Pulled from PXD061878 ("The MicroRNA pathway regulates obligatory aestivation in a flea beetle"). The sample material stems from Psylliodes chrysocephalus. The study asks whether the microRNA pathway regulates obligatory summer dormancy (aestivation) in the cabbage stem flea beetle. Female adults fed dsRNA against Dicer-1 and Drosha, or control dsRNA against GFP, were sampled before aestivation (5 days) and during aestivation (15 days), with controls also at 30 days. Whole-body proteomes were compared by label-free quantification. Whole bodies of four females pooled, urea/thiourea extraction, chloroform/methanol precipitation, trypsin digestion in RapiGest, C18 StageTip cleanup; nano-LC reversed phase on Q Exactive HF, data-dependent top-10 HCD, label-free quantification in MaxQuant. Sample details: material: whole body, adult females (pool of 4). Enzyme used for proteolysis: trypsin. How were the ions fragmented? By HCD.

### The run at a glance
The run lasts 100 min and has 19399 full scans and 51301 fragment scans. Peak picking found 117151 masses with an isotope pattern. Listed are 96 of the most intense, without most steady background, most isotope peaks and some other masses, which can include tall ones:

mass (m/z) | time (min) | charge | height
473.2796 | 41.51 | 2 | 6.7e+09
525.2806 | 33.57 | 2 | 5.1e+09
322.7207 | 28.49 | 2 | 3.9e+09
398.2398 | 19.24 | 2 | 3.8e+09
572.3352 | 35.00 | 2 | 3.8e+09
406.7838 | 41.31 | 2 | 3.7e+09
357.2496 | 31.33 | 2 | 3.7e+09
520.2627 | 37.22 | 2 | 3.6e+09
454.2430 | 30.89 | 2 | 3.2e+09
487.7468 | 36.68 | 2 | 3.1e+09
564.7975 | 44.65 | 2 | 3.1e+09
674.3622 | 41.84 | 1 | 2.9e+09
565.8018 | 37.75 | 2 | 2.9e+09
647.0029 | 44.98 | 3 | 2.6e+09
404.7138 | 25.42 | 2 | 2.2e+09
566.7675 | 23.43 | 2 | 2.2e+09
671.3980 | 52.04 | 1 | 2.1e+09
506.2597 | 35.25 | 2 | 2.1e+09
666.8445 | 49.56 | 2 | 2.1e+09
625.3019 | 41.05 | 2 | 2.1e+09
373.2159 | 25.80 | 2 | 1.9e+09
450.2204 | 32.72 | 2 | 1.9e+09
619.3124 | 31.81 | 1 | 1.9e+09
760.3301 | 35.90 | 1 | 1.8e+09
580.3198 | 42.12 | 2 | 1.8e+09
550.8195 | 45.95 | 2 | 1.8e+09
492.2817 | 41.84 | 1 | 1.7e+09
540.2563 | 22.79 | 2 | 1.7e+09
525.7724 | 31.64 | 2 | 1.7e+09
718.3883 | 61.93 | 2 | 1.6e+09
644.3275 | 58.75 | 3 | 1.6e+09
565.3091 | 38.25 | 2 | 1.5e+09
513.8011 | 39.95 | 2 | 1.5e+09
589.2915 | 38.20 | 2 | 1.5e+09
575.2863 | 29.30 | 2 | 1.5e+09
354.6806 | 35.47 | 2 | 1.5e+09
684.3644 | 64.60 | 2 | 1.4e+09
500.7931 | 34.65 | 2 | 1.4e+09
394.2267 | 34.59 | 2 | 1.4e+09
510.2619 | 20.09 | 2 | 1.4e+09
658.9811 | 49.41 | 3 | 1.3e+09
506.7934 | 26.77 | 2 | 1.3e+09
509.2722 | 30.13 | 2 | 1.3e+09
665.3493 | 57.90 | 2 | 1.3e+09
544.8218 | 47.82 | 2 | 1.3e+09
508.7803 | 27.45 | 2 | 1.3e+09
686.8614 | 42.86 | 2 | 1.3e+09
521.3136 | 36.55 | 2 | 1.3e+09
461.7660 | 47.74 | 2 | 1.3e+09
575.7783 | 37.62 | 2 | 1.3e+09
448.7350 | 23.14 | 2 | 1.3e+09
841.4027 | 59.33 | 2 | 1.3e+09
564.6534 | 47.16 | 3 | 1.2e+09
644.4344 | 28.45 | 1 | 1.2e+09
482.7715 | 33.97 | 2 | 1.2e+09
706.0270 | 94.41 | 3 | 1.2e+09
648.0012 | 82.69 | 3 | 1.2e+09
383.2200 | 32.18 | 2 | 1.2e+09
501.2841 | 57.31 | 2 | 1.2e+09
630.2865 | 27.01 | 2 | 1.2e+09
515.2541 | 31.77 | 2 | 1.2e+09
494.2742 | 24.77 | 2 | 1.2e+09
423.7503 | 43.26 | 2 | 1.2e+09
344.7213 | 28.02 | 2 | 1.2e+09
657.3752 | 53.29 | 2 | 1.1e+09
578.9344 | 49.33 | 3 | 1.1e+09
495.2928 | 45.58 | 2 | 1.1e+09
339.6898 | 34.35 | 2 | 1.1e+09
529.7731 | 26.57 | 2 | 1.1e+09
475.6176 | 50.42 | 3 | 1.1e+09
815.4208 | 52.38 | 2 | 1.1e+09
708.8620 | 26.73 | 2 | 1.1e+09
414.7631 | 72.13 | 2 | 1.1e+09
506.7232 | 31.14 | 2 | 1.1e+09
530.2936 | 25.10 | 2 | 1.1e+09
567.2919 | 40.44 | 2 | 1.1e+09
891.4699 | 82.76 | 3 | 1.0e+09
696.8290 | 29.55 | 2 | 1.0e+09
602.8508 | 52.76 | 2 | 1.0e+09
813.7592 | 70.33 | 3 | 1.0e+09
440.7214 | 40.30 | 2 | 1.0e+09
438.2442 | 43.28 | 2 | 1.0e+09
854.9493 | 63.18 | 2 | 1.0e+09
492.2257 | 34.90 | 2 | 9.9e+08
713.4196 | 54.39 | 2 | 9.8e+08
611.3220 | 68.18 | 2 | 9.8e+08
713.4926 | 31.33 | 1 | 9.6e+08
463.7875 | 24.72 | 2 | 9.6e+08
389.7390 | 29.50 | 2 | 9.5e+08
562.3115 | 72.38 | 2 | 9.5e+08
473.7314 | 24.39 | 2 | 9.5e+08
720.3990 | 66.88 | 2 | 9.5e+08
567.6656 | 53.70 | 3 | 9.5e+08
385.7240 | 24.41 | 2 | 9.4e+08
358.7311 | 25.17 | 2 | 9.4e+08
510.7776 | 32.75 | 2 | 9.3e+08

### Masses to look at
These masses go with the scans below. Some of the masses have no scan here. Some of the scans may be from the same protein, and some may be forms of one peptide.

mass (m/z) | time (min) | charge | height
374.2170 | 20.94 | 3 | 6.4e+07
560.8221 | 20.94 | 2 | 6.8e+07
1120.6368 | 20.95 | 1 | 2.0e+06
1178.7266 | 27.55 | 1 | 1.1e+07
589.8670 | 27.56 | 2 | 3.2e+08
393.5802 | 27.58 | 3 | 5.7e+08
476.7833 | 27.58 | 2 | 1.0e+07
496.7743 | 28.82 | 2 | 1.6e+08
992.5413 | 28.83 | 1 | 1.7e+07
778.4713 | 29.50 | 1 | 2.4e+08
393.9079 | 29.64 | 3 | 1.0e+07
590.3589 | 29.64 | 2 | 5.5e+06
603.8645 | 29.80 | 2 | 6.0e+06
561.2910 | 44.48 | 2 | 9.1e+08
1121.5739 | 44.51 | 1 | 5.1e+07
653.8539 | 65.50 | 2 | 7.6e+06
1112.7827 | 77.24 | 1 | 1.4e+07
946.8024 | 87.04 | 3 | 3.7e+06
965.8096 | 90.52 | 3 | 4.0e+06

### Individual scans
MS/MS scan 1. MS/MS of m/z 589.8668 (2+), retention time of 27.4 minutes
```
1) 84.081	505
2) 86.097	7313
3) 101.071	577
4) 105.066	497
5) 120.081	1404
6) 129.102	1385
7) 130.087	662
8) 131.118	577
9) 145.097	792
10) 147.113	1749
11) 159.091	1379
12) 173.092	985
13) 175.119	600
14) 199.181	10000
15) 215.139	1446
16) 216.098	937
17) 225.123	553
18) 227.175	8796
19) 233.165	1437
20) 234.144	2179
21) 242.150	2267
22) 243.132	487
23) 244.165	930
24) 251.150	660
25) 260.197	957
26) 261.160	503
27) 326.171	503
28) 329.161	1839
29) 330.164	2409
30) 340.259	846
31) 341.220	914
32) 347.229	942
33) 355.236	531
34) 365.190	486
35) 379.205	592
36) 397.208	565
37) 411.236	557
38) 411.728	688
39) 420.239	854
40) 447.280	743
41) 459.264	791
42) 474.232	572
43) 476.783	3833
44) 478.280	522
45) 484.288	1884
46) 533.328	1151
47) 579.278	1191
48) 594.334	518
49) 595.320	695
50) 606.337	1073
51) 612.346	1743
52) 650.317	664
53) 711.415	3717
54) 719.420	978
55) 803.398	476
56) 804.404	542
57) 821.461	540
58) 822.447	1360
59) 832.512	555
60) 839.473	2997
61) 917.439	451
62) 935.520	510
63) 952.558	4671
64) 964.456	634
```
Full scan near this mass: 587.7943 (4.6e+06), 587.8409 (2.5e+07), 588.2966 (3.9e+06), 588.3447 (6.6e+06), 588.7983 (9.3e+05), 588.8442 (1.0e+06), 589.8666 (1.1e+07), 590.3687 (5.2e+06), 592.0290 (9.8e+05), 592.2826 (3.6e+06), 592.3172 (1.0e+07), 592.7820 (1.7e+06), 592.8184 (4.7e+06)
Assignment: LLLQVQHISK, high, 99%
Source protein: ADP/ATP translocase (PSYICH_LOCUS1589, A0A9P0G7R3)
What each peak is: {"147.113": "y1", "234.144": "y2", "347.229": "y3", "484.288": "y4", "612.346": "y5", "711.415": "y6", "839.473": "y7", "420.239": "y7++", "952.558": "y8", "476.783": "y8++", "533.328": "y9++", "227.175": "b2", "340.259": "b3", "832.512": "b7", "129.102": "y1-H2O", "130.087": "y1-NH3", "594.334": "y5-H2O", "595.320": "y5-NH3", "821.461": "y7-H2O", "822.447": "y7-NH3", "411.236": "y7-H2O++", "411.728": "y7-NH3++", "199.181": "a2", "242.150": "internal LQ", "251.150": "internal HI", "341.220": "internal LQV", "355.236": "internal LLQ", "365.190": "internal VQH", "478.280": "internal VQHI", "84.081": "immonium K-NH3", "86.097": "immonium L/I", "101.071": "immonium Q"}

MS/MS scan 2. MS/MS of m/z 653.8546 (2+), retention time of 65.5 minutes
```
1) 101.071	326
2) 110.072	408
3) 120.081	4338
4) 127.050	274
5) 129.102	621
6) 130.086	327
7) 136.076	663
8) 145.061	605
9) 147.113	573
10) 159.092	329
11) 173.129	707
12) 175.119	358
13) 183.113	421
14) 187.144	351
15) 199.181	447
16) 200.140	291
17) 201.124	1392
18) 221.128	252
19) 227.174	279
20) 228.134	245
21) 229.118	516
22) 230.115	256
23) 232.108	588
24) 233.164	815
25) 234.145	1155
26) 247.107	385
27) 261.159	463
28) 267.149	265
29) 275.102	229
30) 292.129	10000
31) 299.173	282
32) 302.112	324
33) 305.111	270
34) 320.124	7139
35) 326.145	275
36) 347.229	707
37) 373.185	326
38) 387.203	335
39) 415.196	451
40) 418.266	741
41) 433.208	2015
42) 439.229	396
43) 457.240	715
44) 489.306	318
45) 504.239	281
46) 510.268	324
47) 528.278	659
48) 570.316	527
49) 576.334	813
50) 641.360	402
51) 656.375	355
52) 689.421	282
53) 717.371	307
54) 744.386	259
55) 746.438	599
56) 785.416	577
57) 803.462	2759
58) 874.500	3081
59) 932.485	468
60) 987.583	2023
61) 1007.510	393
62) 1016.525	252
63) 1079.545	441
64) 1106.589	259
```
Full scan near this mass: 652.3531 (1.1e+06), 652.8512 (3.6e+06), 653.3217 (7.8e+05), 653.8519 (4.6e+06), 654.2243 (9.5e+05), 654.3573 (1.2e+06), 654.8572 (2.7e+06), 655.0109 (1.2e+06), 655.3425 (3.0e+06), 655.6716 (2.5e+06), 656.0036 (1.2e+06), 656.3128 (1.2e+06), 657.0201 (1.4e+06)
Assignment: (cam)-DFLAGGISAAISK, low, 60%; or D(cam)FLAGGISAAISK, very low, 5%
The fragments leave the site open.
Source protein: ADP/ATP translocase (PSYICH_LOCUS1589, A0A9P0G7R3), if the peptide is right
What each peak is, taking the likeliest candidate: {"147.113": "y1", "234.145": "y2", "347.229": "y3", "418.266": "y4", "489.306": "y5", "576.334": "y6", "689.421": "y7", "746.438": "y8", "803.462": "y9", "874.500": "y10", "987.583": "y11", "320.124": "b2", "433.208": "b3", "129.102": "y1-H2O", "130.086": "y1-NH3", "302.112": "b2-H2O", "415.196": "b3-H2O", "145.061": "a1", "292.129": "a2", "173.129": "internal IS-CO", "183.113": "internal IS-H2O", "201.124": "internal IS", "228.134": "internal GGI", "230.115": "internal SAA", "233.164": "internal FL-CO", "261.159": "internal FL", "299.173": "internal LAGG", "120.081": "immonium F"}

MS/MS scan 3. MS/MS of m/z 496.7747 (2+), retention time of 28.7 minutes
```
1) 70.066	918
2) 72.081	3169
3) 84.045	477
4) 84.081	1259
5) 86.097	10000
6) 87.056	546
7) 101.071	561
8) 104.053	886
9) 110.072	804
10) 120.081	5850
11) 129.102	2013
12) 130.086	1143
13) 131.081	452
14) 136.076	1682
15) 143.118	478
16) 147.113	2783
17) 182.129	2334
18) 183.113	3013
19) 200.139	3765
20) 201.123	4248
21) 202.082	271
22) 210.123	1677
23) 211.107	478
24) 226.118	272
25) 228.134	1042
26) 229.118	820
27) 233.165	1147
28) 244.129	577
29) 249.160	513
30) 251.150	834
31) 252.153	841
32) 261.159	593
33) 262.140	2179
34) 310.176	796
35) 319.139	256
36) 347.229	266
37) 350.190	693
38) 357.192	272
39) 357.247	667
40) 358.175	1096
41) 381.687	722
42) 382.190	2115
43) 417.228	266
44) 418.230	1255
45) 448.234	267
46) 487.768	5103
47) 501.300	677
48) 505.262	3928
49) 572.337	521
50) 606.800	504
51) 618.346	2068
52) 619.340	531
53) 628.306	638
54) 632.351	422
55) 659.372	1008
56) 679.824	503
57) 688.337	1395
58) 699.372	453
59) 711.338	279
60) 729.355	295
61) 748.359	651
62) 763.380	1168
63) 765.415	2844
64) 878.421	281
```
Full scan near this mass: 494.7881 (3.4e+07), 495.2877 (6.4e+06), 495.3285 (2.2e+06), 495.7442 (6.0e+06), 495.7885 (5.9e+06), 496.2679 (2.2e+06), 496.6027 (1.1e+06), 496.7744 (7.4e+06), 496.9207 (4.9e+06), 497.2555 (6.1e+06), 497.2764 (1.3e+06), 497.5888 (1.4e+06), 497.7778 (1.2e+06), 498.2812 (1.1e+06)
Assignment: QVFLSGVDK, high, 99%
Source protein: ADP/ATP translocase (PSYICH_LOCUS1589, A0A9P0G7R3)
What each peak is: {"147.113": "y1", "262.140": "y2", "418.230": "y4", "505.262": "y5", "618.346": "y6", "765.415": "y7", "228.134": "b2", "129.102": "y1-H2O", "130.086": "y1-NH3", "244.129": "y2-H2O", "210.123": "b2-H2O", "211.107": "b2-NH3", "357.192": "b3-H2O", "358.175": "b3-NH3", "101.071": "a1", "200.139": "a2", "487.768": "precursor-H2O++", "183.113": "internal LS-H2O", "201.123": "internal LS", "233.165": "internal FL-CO", "261.159": "internal FL", "72.081": "immonium V", "84.045": "immonium Q-NH3", "84.081": "immonium K-NH3", "86.097": "immonium L/I", "120.081": "immonium F"}

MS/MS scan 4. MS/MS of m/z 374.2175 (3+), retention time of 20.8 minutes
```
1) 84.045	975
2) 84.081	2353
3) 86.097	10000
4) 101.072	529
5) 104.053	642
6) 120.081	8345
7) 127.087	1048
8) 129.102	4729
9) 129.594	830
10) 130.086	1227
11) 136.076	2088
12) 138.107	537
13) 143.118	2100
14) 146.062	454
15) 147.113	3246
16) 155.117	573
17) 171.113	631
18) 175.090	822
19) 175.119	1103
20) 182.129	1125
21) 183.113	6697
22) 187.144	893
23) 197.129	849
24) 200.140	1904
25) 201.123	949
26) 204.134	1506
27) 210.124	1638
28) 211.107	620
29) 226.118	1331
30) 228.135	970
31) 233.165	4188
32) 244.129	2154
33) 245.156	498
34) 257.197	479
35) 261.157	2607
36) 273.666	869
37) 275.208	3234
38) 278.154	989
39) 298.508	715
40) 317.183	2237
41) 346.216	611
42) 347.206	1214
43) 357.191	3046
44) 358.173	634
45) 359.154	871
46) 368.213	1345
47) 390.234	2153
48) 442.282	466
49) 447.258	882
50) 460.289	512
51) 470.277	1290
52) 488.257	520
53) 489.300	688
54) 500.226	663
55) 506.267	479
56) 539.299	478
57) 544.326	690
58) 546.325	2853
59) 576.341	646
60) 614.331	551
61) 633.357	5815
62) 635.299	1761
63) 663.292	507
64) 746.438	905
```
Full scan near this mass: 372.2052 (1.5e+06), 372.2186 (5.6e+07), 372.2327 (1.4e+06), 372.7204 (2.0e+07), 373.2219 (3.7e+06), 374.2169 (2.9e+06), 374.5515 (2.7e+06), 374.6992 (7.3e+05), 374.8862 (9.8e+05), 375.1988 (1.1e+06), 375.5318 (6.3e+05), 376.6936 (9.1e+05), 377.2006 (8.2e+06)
Compared with scan 3, this peptide measures about 128.10 Da heavier. Recurring here: that scan's b2 and y1. Shifted by that mass: scan 3's y2 to 390.234 (y3 here), y4 to 546.325 (y5 here), y5 to 633.357 (y6 here), y6 to 746.438 (y7 here).
Assignment: QVFLSGVDKK, high, 99%
Source protein: ADP/ATP translocase (PSYICH_LOCUS1589, A0A9P0G7R3)
What each peak is: {"147.113": "y1", "275.208": "y2", "138.107": "y2++", "390.234": "y3", "489.300": "y4", "245.156": "y4++", "546.325": "y5", "273.666": "y5++", "633.357": "y6", "317.183": "y6++", "746.438": "y7", "447.258": "y8++", "298.508": "y8+++", "228.135": "b2", "129.102": "y1-H2O", "130.086": "y1-NH3", "257.197": "y2-H2O", "129.594": "y2-NH3++", "210.124": "b2-H2O", "211.107": "b2-NH3", "357.191": "b3-H2O", "358.173": "b3-NH3", "470.277": "b4-H2O", "614.331": "b6-H2O", "101.072": "a1", "200.140": "a2", "347.206": "a3", "368.213": "precursor-H2O+++", "183.113": "internal LS-H2O", "201.123": "internal LS", "233.165": "internal FL-CO", "244.129": "internal DK", "261.157": "internal FL", "359.154": "internal SGVD", "84.045": "immonium Q-NH3", "84.081": "immonium K-NH3", "86.097": "immonium L/I", "120.081": "immonium F"}

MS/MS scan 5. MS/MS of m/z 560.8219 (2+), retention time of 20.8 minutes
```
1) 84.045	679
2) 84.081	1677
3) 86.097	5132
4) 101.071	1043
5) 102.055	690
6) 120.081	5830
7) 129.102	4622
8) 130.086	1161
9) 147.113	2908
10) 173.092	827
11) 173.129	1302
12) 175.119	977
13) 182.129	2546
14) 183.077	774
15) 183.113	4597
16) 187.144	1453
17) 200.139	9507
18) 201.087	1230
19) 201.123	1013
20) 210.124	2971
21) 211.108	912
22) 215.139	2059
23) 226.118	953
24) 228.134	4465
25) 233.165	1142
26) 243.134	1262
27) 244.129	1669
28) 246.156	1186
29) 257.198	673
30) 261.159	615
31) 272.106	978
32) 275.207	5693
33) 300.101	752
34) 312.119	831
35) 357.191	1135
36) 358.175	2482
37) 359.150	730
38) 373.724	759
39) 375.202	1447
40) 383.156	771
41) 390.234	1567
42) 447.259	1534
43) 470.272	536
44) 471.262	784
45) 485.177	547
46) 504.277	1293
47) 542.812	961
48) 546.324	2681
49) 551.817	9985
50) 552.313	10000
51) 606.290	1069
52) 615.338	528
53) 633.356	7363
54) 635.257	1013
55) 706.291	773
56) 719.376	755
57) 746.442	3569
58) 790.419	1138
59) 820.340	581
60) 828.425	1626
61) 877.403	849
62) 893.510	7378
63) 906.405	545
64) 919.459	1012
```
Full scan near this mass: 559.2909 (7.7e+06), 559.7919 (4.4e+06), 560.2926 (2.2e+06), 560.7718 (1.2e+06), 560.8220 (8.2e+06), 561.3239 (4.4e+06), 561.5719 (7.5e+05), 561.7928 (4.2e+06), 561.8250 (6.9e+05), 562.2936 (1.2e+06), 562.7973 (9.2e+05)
Same neutral mass as scan 4, at another charge and at about the same time. Recurring here: that scan's b2, y1, y2, y3, y5, y6, y7 and y8++.
Assignment: QVFLSGVDKK, high, 99%
Source protein: ADP/ATP translocase (PSYICH_LOCUS1589, A0A9P0G7R3)
What each peak is: {"147.113": "y1", "275.207": "y2", "390.234": "y3", "546.324": "y5", "633.356": "y6", "746.442": "y7", "373.724": "y7++", "893.510": "y8", "447.259": "y8++", "228.134": "b2", "375.202": "b3", "129.102": "y1-H2O", "130.086": "y1-NH3", "257.198": "y2-H2O", "210.124": "b2-H2O", "211.108": "b2-NH3", "357.191": "b3-H2O", "358.175": "b3-NH3", "470.272": "b4-H2O", "471.262": "b4-NH3", "828.425": "b8-H2O", "101.071": "a1", "200.139": "a2", "551.817": "precursor-H2O++", "552.313": "precursor-NH3++", "173.129": "internal LS-CO", "183.113": "internal LS-H2O", "201.123": "internal LS", "233.165": "internal FL-CO", "244.129": "internal DK", "261.159": "internal FL", "84.045": "immonium Q-NH3", "84.081": "immonium K-NH3", "86.097": "immonium L/I", "120.081": "immonium F"}

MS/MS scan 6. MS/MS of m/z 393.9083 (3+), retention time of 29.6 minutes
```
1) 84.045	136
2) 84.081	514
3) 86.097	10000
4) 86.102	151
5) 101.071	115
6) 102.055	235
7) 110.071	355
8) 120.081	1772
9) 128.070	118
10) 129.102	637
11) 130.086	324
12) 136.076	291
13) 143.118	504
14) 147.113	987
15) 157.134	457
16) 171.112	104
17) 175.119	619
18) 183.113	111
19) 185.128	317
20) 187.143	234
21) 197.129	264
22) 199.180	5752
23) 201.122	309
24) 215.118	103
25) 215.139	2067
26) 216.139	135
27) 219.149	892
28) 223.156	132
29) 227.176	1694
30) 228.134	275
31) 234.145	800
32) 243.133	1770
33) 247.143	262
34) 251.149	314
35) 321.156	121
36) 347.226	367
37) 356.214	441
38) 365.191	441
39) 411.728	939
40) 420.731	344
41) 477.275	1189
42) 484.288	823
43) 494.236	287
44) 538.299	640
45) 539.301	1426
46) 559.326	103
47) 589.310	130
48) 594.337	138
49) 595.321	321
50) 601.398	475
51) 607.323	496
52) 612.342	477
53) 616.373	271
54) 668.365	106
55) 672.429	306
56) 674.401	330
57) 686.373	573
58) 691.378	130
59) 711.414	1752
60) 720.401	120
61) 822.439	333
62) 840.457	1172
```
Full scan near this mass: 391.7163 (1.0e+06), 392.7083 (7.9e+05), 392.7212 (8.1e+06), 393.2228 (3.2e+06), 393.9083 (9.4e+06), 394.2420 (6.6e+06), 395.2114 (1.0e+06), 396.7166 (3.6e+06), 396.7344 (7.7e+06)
Relative to scan 1, this peptide measures about 0.98 Da heavier. Shared peaks include that scan's b2, y1, y2, y3, y4, y5 and y6. Moved by the same mass, divided by the ion's charge: scan 1's y7 to 840.457, y7++ to 420.731, y8++ to 477.275.
Assignment: LLLQ(deam)VQHISK, high, 99%
Source protein: ADP/ATP translocase (PSYICH_LOCUS1589, A0A9P0G7R3)
What each peak is: {"147.113": "y1", "234.145": "y2", "347.226": "y3", "484.288": "y4", "612.342": "y5", "711.414": "y6", "356.214": "y6++", "840.457": "y7", "420.731": "y7++", "477.275": "y8++", "227.176": "b2", "129.102": "y1-H2O", "130.086": "y1-NH3", "594.337": "y5-H2O", "595.321": "y5-NH3", "822.439": "y7-H2O", "411.728": "y7-H2O++", "199.180": "a2", "183.113": "internal IS-H2O", "201.122": "internal IS", "215.139": "internal LQ(deam)-CO", "223.156": "internal HI-CO", "228.134": "internal VQ", "243.133": "internal LQ(deam)", "251.149": "internal HI", "365.191": "internal VQH", "494.236": "internal Q(deam)VQH", "84.045": "immonium Q-NH3", "84.081": "immonium K-NH3", "86.097": "immonium L/I", "101.071": "immonium Q", "110.071": "immonium H"}

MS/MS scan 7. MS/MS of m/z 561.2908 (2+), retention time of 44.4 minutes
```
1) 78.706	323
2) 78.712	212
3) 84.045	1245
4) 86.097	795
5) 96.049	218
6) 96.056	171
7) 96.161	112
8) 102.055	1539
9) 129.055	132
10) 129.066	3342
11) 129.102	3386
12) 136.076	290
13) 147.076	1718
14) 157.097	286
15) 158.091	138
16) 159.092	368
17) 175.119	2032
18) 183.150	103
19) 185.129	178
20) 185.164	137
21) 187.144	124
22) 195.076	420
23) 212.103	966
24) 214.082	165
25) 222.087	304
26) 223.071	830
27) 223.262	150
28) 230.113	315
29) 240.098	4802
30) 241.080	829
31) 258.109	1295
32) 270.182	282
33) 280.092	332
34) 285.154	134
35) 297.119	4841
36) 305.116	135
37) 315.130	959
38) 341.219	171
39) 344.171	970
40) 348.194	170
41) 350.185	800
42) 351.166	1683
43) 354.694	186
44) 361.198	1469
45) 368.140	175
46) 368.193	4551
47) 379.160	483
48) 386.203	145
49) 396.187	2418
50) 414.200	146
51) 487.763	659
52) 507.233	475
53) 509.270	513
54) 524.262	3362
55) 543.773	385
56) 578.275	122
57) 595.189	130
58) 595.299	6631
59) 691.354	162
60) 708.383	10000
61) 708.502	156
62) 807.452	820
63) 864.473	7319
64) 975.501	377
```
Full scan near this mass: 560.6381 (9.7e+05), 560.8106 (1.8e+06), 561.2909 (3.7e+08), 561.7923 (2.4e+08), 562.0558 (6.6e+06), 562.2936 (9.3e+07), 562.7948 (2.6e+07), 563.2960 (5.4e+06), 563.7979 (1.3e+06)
Assignment: EQGVLAYWR, high, 99%
Source protein: ADP/ATP translocase (PSYICH_LOCUS1589, A0A9P0G7R3)
What each peak is: {"175.119": "y1", "361.198": "y2", "524.262": "y3", "595.299": "y4", "708.383": "y5", "354.694": "y5++", "807.452": "y6", "864.473": "y7", "258.109": "b2", "315.130": "b3", "414.200": "b4", "158.091": "y1-NH3", "344.171": "y2-NH3", "507.233": "y3-NH3", "578.275": "y4-NH3", "691.354": "y5-NH3", "975.501": "y8-NH3", "240.098": "b2-H2O", "241.080": "b2-NH3", "297.119": "b3-H2O", "396.187": "b4-H2O", "509.270": "b5-H2O", "102.055": "a1", "230.113": "a2", "386.203": "a4", "129.102": "internal GV-CO", "157.097": "internal GV", "185.129": "internal LA", "270.182": "internal GVL", "285.154": "internal QGV", "341.219": "internal GVLA", "348.194": "internal LAY", "84.045": "immonium E-H2O", "86.097": "immonium L/I", "136.076": "immonium Y", "159.092": "immonium W"}

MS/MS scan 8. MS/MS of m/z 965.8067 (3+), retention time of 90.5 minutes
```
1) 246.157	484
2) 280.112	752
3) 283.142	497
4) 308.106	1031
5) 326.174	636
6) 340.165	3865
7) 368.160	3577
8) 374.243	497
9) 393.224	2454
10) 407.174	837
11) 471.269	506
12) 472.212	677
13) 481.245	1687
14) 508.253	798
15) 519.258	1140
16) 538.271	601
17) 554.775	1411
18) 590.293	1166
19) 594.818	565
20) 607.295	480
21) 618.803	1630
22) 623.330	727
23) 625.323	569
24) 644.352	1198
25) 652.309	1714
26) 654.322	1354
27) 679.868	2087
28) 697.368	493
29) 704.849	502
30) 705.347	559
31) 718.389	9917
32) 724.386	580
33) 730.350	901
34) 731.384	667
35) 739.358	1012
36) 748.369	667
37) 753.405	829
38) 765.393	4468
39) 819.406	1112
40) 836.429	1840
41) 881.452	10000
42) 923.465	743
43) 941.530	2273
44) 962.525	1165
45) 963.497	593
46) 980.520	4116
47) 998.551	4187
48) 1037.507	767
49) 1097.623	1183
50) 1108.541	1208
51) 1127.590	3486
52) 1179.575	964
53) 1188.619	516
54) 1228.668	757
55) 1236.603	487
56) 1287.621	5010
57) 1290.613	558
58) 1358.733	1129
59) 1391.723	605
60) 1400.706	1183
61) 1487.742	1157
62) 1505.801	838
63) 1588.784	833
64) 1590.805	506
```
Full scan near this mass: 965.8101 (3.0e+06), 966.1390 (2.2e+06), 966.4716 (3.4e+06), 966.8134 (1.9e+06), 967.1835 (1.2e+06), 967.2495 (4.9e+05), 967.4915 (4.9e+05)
Assignment: (cam)-YFLGNLASGGAAGATSLC(cam)FVYPLDFAR, low, 60%
Source protein: ADP/ATP translocase (PSYICH_LOCUS1589, A0A9P0G7R3), if the peptide is right
What each peak is: {"246.157": "y2", "393.224": "y3", "508.253": "y4", "718.389": "y6", "881.452": "y7", "980.520": "y8", "1127.590": "y9", "1287.621": "y10", "1400.706": "y11", "1487.742": "y12", "1588.784": "y13", "368.160": "b2", "481.245": "b3", "538.271": "b4", "652.309": "b5", "765.393": "b6", "836.429": "b7", "923.465": "b8", "1037.507": "b10", "1108.541": "b11", "1179.575": "b12", "1236.603": "b13", "963.497": "y8-NH3", "748.369": "b6-NH3", "819.406": "b7-NH3", "1290.613": "b14-NH3", "1590.805": "b17-H2O", "340.165": "a2", "280.112": "internal C(cam)F-CO", "308.106": "internal C(cam)F", "326.174": "internal PLD", "407.174": "internal C(cam)FV"}

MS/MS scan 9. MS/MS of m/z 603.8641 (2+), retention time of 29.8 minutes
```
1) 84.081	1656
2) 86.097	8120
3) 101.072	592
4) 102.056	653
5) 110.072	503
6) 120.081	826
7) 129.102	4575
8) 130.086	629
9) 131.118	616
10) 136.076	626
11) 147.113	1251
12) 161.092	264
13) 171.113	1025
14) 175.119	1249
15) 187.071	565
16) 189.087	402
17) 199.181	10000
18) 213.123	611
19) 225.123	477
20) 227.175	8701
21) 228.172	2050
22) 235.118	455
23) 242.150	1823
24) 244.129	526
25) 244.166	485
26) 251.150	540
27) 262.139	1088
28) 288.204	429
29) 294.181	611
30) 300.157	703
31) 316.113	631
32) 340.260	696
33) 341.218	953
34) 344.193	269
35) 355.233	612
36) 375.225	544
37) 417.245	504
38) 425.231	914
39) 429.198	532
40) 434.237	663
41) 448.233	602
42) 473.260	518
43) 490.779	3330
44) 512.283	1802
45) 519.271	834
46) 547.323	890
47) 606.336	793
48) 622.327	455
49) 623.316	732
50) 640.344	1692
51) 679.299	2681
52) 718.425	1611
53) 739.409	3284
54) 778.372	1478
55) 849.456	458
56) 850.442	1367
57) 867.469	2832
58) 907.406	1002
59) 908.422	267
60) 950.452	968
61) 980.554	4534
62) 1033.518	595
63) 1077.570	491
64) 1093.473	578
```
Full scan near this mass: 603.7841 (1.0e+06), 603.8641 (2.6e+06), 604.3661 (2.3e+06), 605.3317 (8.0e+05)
Against scan 1, the neutral mass is about 27.99 Da heavier. Shared peaks include that scan's b2, b3 and y1. Moved by the same mass: scan 1's y2 to 262.139, y3 to 375.225, y4 to 512.283, y5 to 640.344, y6 to 739.409.
Assignment: LLLQVQHIS(fo)K, fairly high, 90%
Source protein: ADP/ATP translocase (PSYICH_LOCUS1589, A0A9P0G7R3)
What each peak is: {"147.113": "y1", "262.139": "y2", "375.225": "y3", "512.283": "y4", "640.344": "y5", "739.409": "y6", "867.469": "y7", "434.237": "y7++", "980.554": "y8", "490.779": "y8++", "547.323": "y9++", "227.175": "b2", "340.260": "b3", "129.102": "y1-H2O", "130.086": "y1-NH3", "244.129": "y2-H2O", "622.327": "y5-H2O", "623.316": "y5-NH3", "849.456": "y7-H2O", "850.442": "y7-NH3", "425.231": "y7-H2O++", "199.181": "a2", "242.150": "internal LQ", "251.150": "internal HI", "341.218": "internal LQV", "355.233": "internal LLQ", "84.081": "immonium K-NH3", "86.097": "immonium L/I", "101.072": "immonium Q", "110.072": "immonium H"}

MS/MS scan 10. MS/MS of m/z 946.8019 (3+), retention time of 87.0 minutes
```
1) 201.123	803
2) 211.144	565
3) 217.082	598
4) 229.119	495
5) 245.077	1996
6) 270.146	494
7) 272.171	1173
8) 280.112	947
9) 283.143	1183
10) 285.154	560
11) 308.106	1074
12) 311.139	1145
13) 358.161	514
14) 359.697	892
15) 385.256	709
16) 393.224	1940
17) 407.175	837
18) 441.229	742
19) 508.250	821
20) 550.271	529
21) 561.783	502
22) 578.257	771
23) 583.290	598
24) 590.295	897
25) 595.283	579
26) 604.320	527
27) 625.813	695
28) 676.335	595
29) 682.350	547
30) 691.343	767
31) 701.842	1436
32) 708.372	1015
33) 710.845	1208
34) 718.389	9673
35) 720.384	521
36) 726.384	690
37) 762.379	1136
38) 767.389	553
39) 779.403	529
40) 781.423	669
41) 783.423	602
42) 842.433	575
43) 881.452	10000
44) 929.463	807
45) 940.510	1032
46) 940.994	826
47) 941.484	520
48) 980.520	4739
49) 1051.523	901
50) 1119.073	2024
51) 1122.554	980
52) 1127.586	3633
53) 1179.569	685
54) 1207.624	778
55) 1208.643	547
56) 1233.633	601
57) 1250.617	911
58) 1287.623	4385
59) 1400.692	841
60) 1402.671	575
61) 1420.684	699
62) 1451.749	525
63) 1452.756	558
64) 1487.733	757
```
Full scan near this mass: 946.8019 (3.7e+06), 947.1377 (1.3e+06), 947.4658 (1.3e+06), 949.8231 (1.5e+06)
Assignment: YFLGNLASGGAAGATSLC(cam)FVYPLDFAR, high, 99%
Source protein: ADP/ATP translocase (PSYICH_LOCUS1589, A0A9P0G7R3)
What each peak is: {"393.224": "y3", "508.250": "y4", "718.389": "y6", "359.697": "y6++", "881.452": "y7", "441.229": "y7++", "980.520": "y8", "1127.586": "y9", "1287.623": "y10", "1400.692": "y11", "1487.733": "y12", "311.139": "b2", "595.283": "b5", "708.372": "b6", "779.403": "b7", "1051.523": "b11", "1122.554": "b12", "1179.569": "b13", "1250.617": "b14", "578.257": "b5-NH3", "691.343": "b6-NH3", "762.379": "b7-NH3", "1420.684": "b16-H2O", "283.143": "a2", "201.123": "internal SL", "211.144": "internal PL", "229.119": "internal LD", "280.112": "internal C(cam)F-CO", "285.154": "internal LGN", "308.106": "internal C(cam)F", "407.175": "internal C(cam)FV"}

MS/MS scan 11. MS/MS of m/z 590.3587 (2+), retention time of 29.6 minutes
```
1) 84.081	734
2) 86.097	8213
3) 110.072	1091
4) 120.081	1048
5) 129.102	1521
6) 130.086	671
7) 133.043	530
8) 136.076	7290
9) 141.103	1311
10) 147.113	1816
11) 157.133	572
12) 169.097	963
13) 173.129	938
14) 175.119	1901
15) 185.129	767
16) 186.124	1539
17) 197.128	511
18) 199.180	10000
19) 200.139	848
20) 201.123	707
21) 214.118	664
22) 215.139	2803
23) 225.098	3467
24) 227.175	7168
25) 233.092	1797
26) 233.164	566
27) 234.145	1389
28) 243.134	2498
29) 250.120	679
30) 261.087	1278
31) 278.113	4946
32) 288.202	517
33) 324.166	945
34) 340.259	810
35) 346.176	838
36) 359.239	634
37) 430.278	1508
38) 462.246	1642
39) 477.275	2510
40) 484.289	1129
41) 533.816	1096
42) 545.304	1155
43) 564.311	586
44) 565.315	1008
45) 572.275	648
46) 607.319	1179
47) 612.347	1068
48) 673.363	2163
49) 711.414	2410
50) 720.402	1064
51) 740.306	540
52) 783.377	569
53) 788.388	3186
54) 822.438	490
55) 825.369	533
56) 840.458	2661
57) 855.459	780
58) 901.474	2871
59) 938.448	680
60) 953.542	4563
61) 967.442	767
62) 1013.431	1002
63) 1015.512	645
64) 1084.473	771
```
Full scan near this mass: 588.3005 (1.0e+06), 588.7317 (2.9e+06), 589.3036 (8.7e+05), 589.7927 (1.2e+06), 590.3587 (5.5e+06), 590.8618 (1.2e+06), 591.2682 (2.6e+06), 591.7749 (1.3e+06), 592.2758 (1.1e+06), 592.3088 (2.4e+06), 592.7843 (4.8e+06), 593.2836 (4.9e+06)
The same neutral mass as scan 6, at another charge and at about the same time. The peaks in common include scan 6's b2, y1, y2, y4, y5, y6, y7 and y8++.
Assignment: LLLQ(deam)VQHISK, high, 99%
Source protein: ADP/ATP translocase (PSYICH_LOCUS1589, A0A9P0G7R3)
What each peak is: {"147.113": "y1", "234.145": "y2", "484.289": "y4", "612.347": "y5", "711.414": "y6", "840.458": "y7", "953.542": "y8", "477.275": "y8++", "533.816": "y9++", "227.175": "b2", "340.259": "b3", "129.102": "y1-H2O", "130.086": "y1-NH3", "199.180": "a2", "173.129": "internal IS-CO", "201.123": "internal IS", "215.139": "internal LQ(deam)-CO", "243.134": "internal LQ(deam)", "84.081": "immonium K-NH3", "86.097": "immonium L/I", "110.072": "immonium H"}

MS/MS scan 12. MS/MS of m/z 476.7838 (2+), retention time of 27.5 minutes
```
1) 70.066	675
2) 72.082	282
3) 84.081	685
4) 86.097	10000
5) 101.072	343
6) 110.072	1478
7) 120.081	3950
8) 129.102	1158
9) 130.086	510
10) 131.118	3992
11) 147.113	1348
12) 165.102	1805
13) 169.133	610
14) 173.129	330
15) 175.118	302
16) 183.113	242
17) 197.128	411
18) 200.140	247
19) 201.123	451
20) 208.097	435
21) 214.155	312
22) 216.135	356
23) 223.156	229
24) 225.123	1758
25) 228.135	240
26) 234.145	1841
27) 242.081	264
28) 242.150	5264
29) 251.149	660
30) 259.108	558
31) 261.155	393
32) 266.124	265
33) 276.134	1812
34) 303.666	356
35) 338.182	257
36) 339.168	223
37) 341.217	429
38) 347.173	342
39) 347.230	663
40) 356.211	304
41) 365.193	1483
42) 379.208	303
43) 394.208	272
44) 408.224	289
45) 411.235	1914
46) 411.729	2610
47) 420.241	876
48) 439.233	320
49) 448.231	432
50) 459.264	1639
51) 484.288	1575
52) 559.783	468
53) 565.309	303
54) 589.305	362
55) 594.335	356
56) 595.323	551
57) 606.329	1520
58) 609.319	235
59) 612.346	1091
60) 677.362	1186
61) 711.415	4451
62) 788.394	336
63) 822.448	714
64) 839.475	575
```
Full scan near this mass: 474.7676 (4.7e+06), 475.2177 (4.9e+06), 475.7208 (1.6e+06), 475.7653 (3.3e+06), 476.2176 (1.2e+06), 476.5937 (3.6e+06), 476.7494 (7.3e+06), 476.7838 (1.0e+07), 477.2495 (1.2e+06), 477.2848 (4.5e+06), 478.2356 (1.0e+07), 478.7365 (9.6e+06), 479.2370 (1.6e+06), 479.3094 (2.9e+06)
Relative to scan 1, this peptide measures about 226.17 Da lighter. The two peak together, so the shorter may have broken off the longer in the ion source. Shared peaks include scan 1's y1, y2, y3, y4, y5, y6, y7 and y7++.
Assignment: LQVQHISK, high, 99%
Source protein: ADP/ATP translocase (PSYICH_LOCUS1589, A0A9P0G7R3)
What each peak is: {"147.113": "y1", "234.145": "y2", "347.230": "y3", "484.288": "y4", "612.346": "y5", "711.415": "y6", "356.211": "y6++", "839.475": "y7", "420.241": "y7++", "242.150": "b2", "341.217": "b3", "129.102": "y1-H2O", "130.086": "y1-NH3", "216.135": "y2-H2O", "594.335": "y5-H2O", "595.323": "y5-NH3", "822.448": "y7-NH3", "411.235": "y7-H2O++", "411.729": "y7-NH3++", "225.123": "b2-NH3", "589.305": "b5-NH3", "214.155": "a2", "173.129": "internal IS-CO", "183.113": "internal IS-H2O", "200.140": "internal QV-CO", "201.123": "internal IS", "223.156": "internal HI-CO", "228.135": "internal QV", "251.149": "internal HI", "266.124": "internal QH", "338.182": "internal HIS", "365.193": "internal VQH", "379.208": "internal QHI", "72.082": "immonium V", "84.081": "immonium K-NH3", "86.097": "immonium L/I", "101.072": "immonium Q", "110.072": "immonium H"}

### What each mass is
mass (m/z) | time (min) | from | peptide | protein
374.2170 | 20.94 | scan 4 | QVFLSGVDKK | ADP/ATP translocase (A0A9P0G7R3)
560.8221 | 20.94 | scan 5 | QVFLSGVDKK | ADP/ATP translocase (A0A9P0G7R3)
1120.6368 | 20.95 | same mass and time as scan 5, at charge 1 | QVFLSGVDKK | ADP/ATP translocase (A0A9P0G7R3)
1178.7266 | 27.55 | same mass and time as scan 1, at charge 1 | LLLQVQHISK | ADP/ATP translocase (A0A9P0G7R3)
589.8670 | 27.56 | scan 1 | LLLQVQHISK | ADP/ATP translocase (A0A9P0G7R3)
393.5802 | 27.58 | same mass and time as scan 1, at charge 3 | LLLQVQHISK | ADP/ATP translocase (A0A9P0G7R3)
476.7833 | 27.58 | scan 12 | LQVQHISK | ADP/ATP translocase (A0A9P0G7R3)
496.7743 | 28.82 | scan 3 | QVFLSGVDK | ADP/ATP translocase (A0A9P0G7R3)
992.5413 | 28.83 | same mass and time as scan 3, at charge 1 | QVFLSGVDK | ADP/ATP translocase (A0A9P0G7R3)
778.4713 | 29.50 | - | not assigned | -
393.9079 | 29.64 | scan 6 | LLLQ(deam)VQHISK | ADP/ATP translocase (A0A9P0G7R3)
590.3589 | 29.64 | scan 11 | LLLQ(deam)VQHISK | ADP/ATP translocase (A0A9P0G7R3)
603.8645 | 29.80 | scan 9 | LLLQVQHIS(fo)K | ADP/ATP translocase (A0A9P0G7R3)
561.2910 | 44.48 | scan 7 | EQGVLAYWR | ADP/ATP translocase (A0A9P0G7R3)
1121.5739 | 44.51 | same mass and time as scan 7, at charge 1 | EQGVLAYWR | ADP/ATP translocase (A0A9P0G7R3)
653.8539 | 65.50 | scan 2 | (cam)-DFLAGGISAAISK (uncertain) | ADP/ATP translocase (A0A9P0G7R3), if the peptide is right
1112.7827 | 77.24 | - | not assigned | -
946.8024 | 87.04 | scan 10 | YFLGNLASGGAAGATSLC(cam)FVYPLDFAR | ADP/ATP translocase (A0A9P0G7R3)
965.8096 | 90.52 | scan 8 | (cam)-YFLGNLASGGAAGATSLC(cam)FVYPLDFAR (uncertain) | ADP/ATP translocase (A0A9P0G7R3), if the peptide is right

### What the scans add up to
- Scans 1, 3, 4, 5, 6, 7, 9, 10, 11 and 12: 6 peptides of ADP/ATP translocase (PSYICH_LOCUS1589, A0A9P0G7R3). These scans cover residues 35-44, 65-73, 98-107 and 113-139 of its 300 residues. Scans 2 and 8 may belong here too.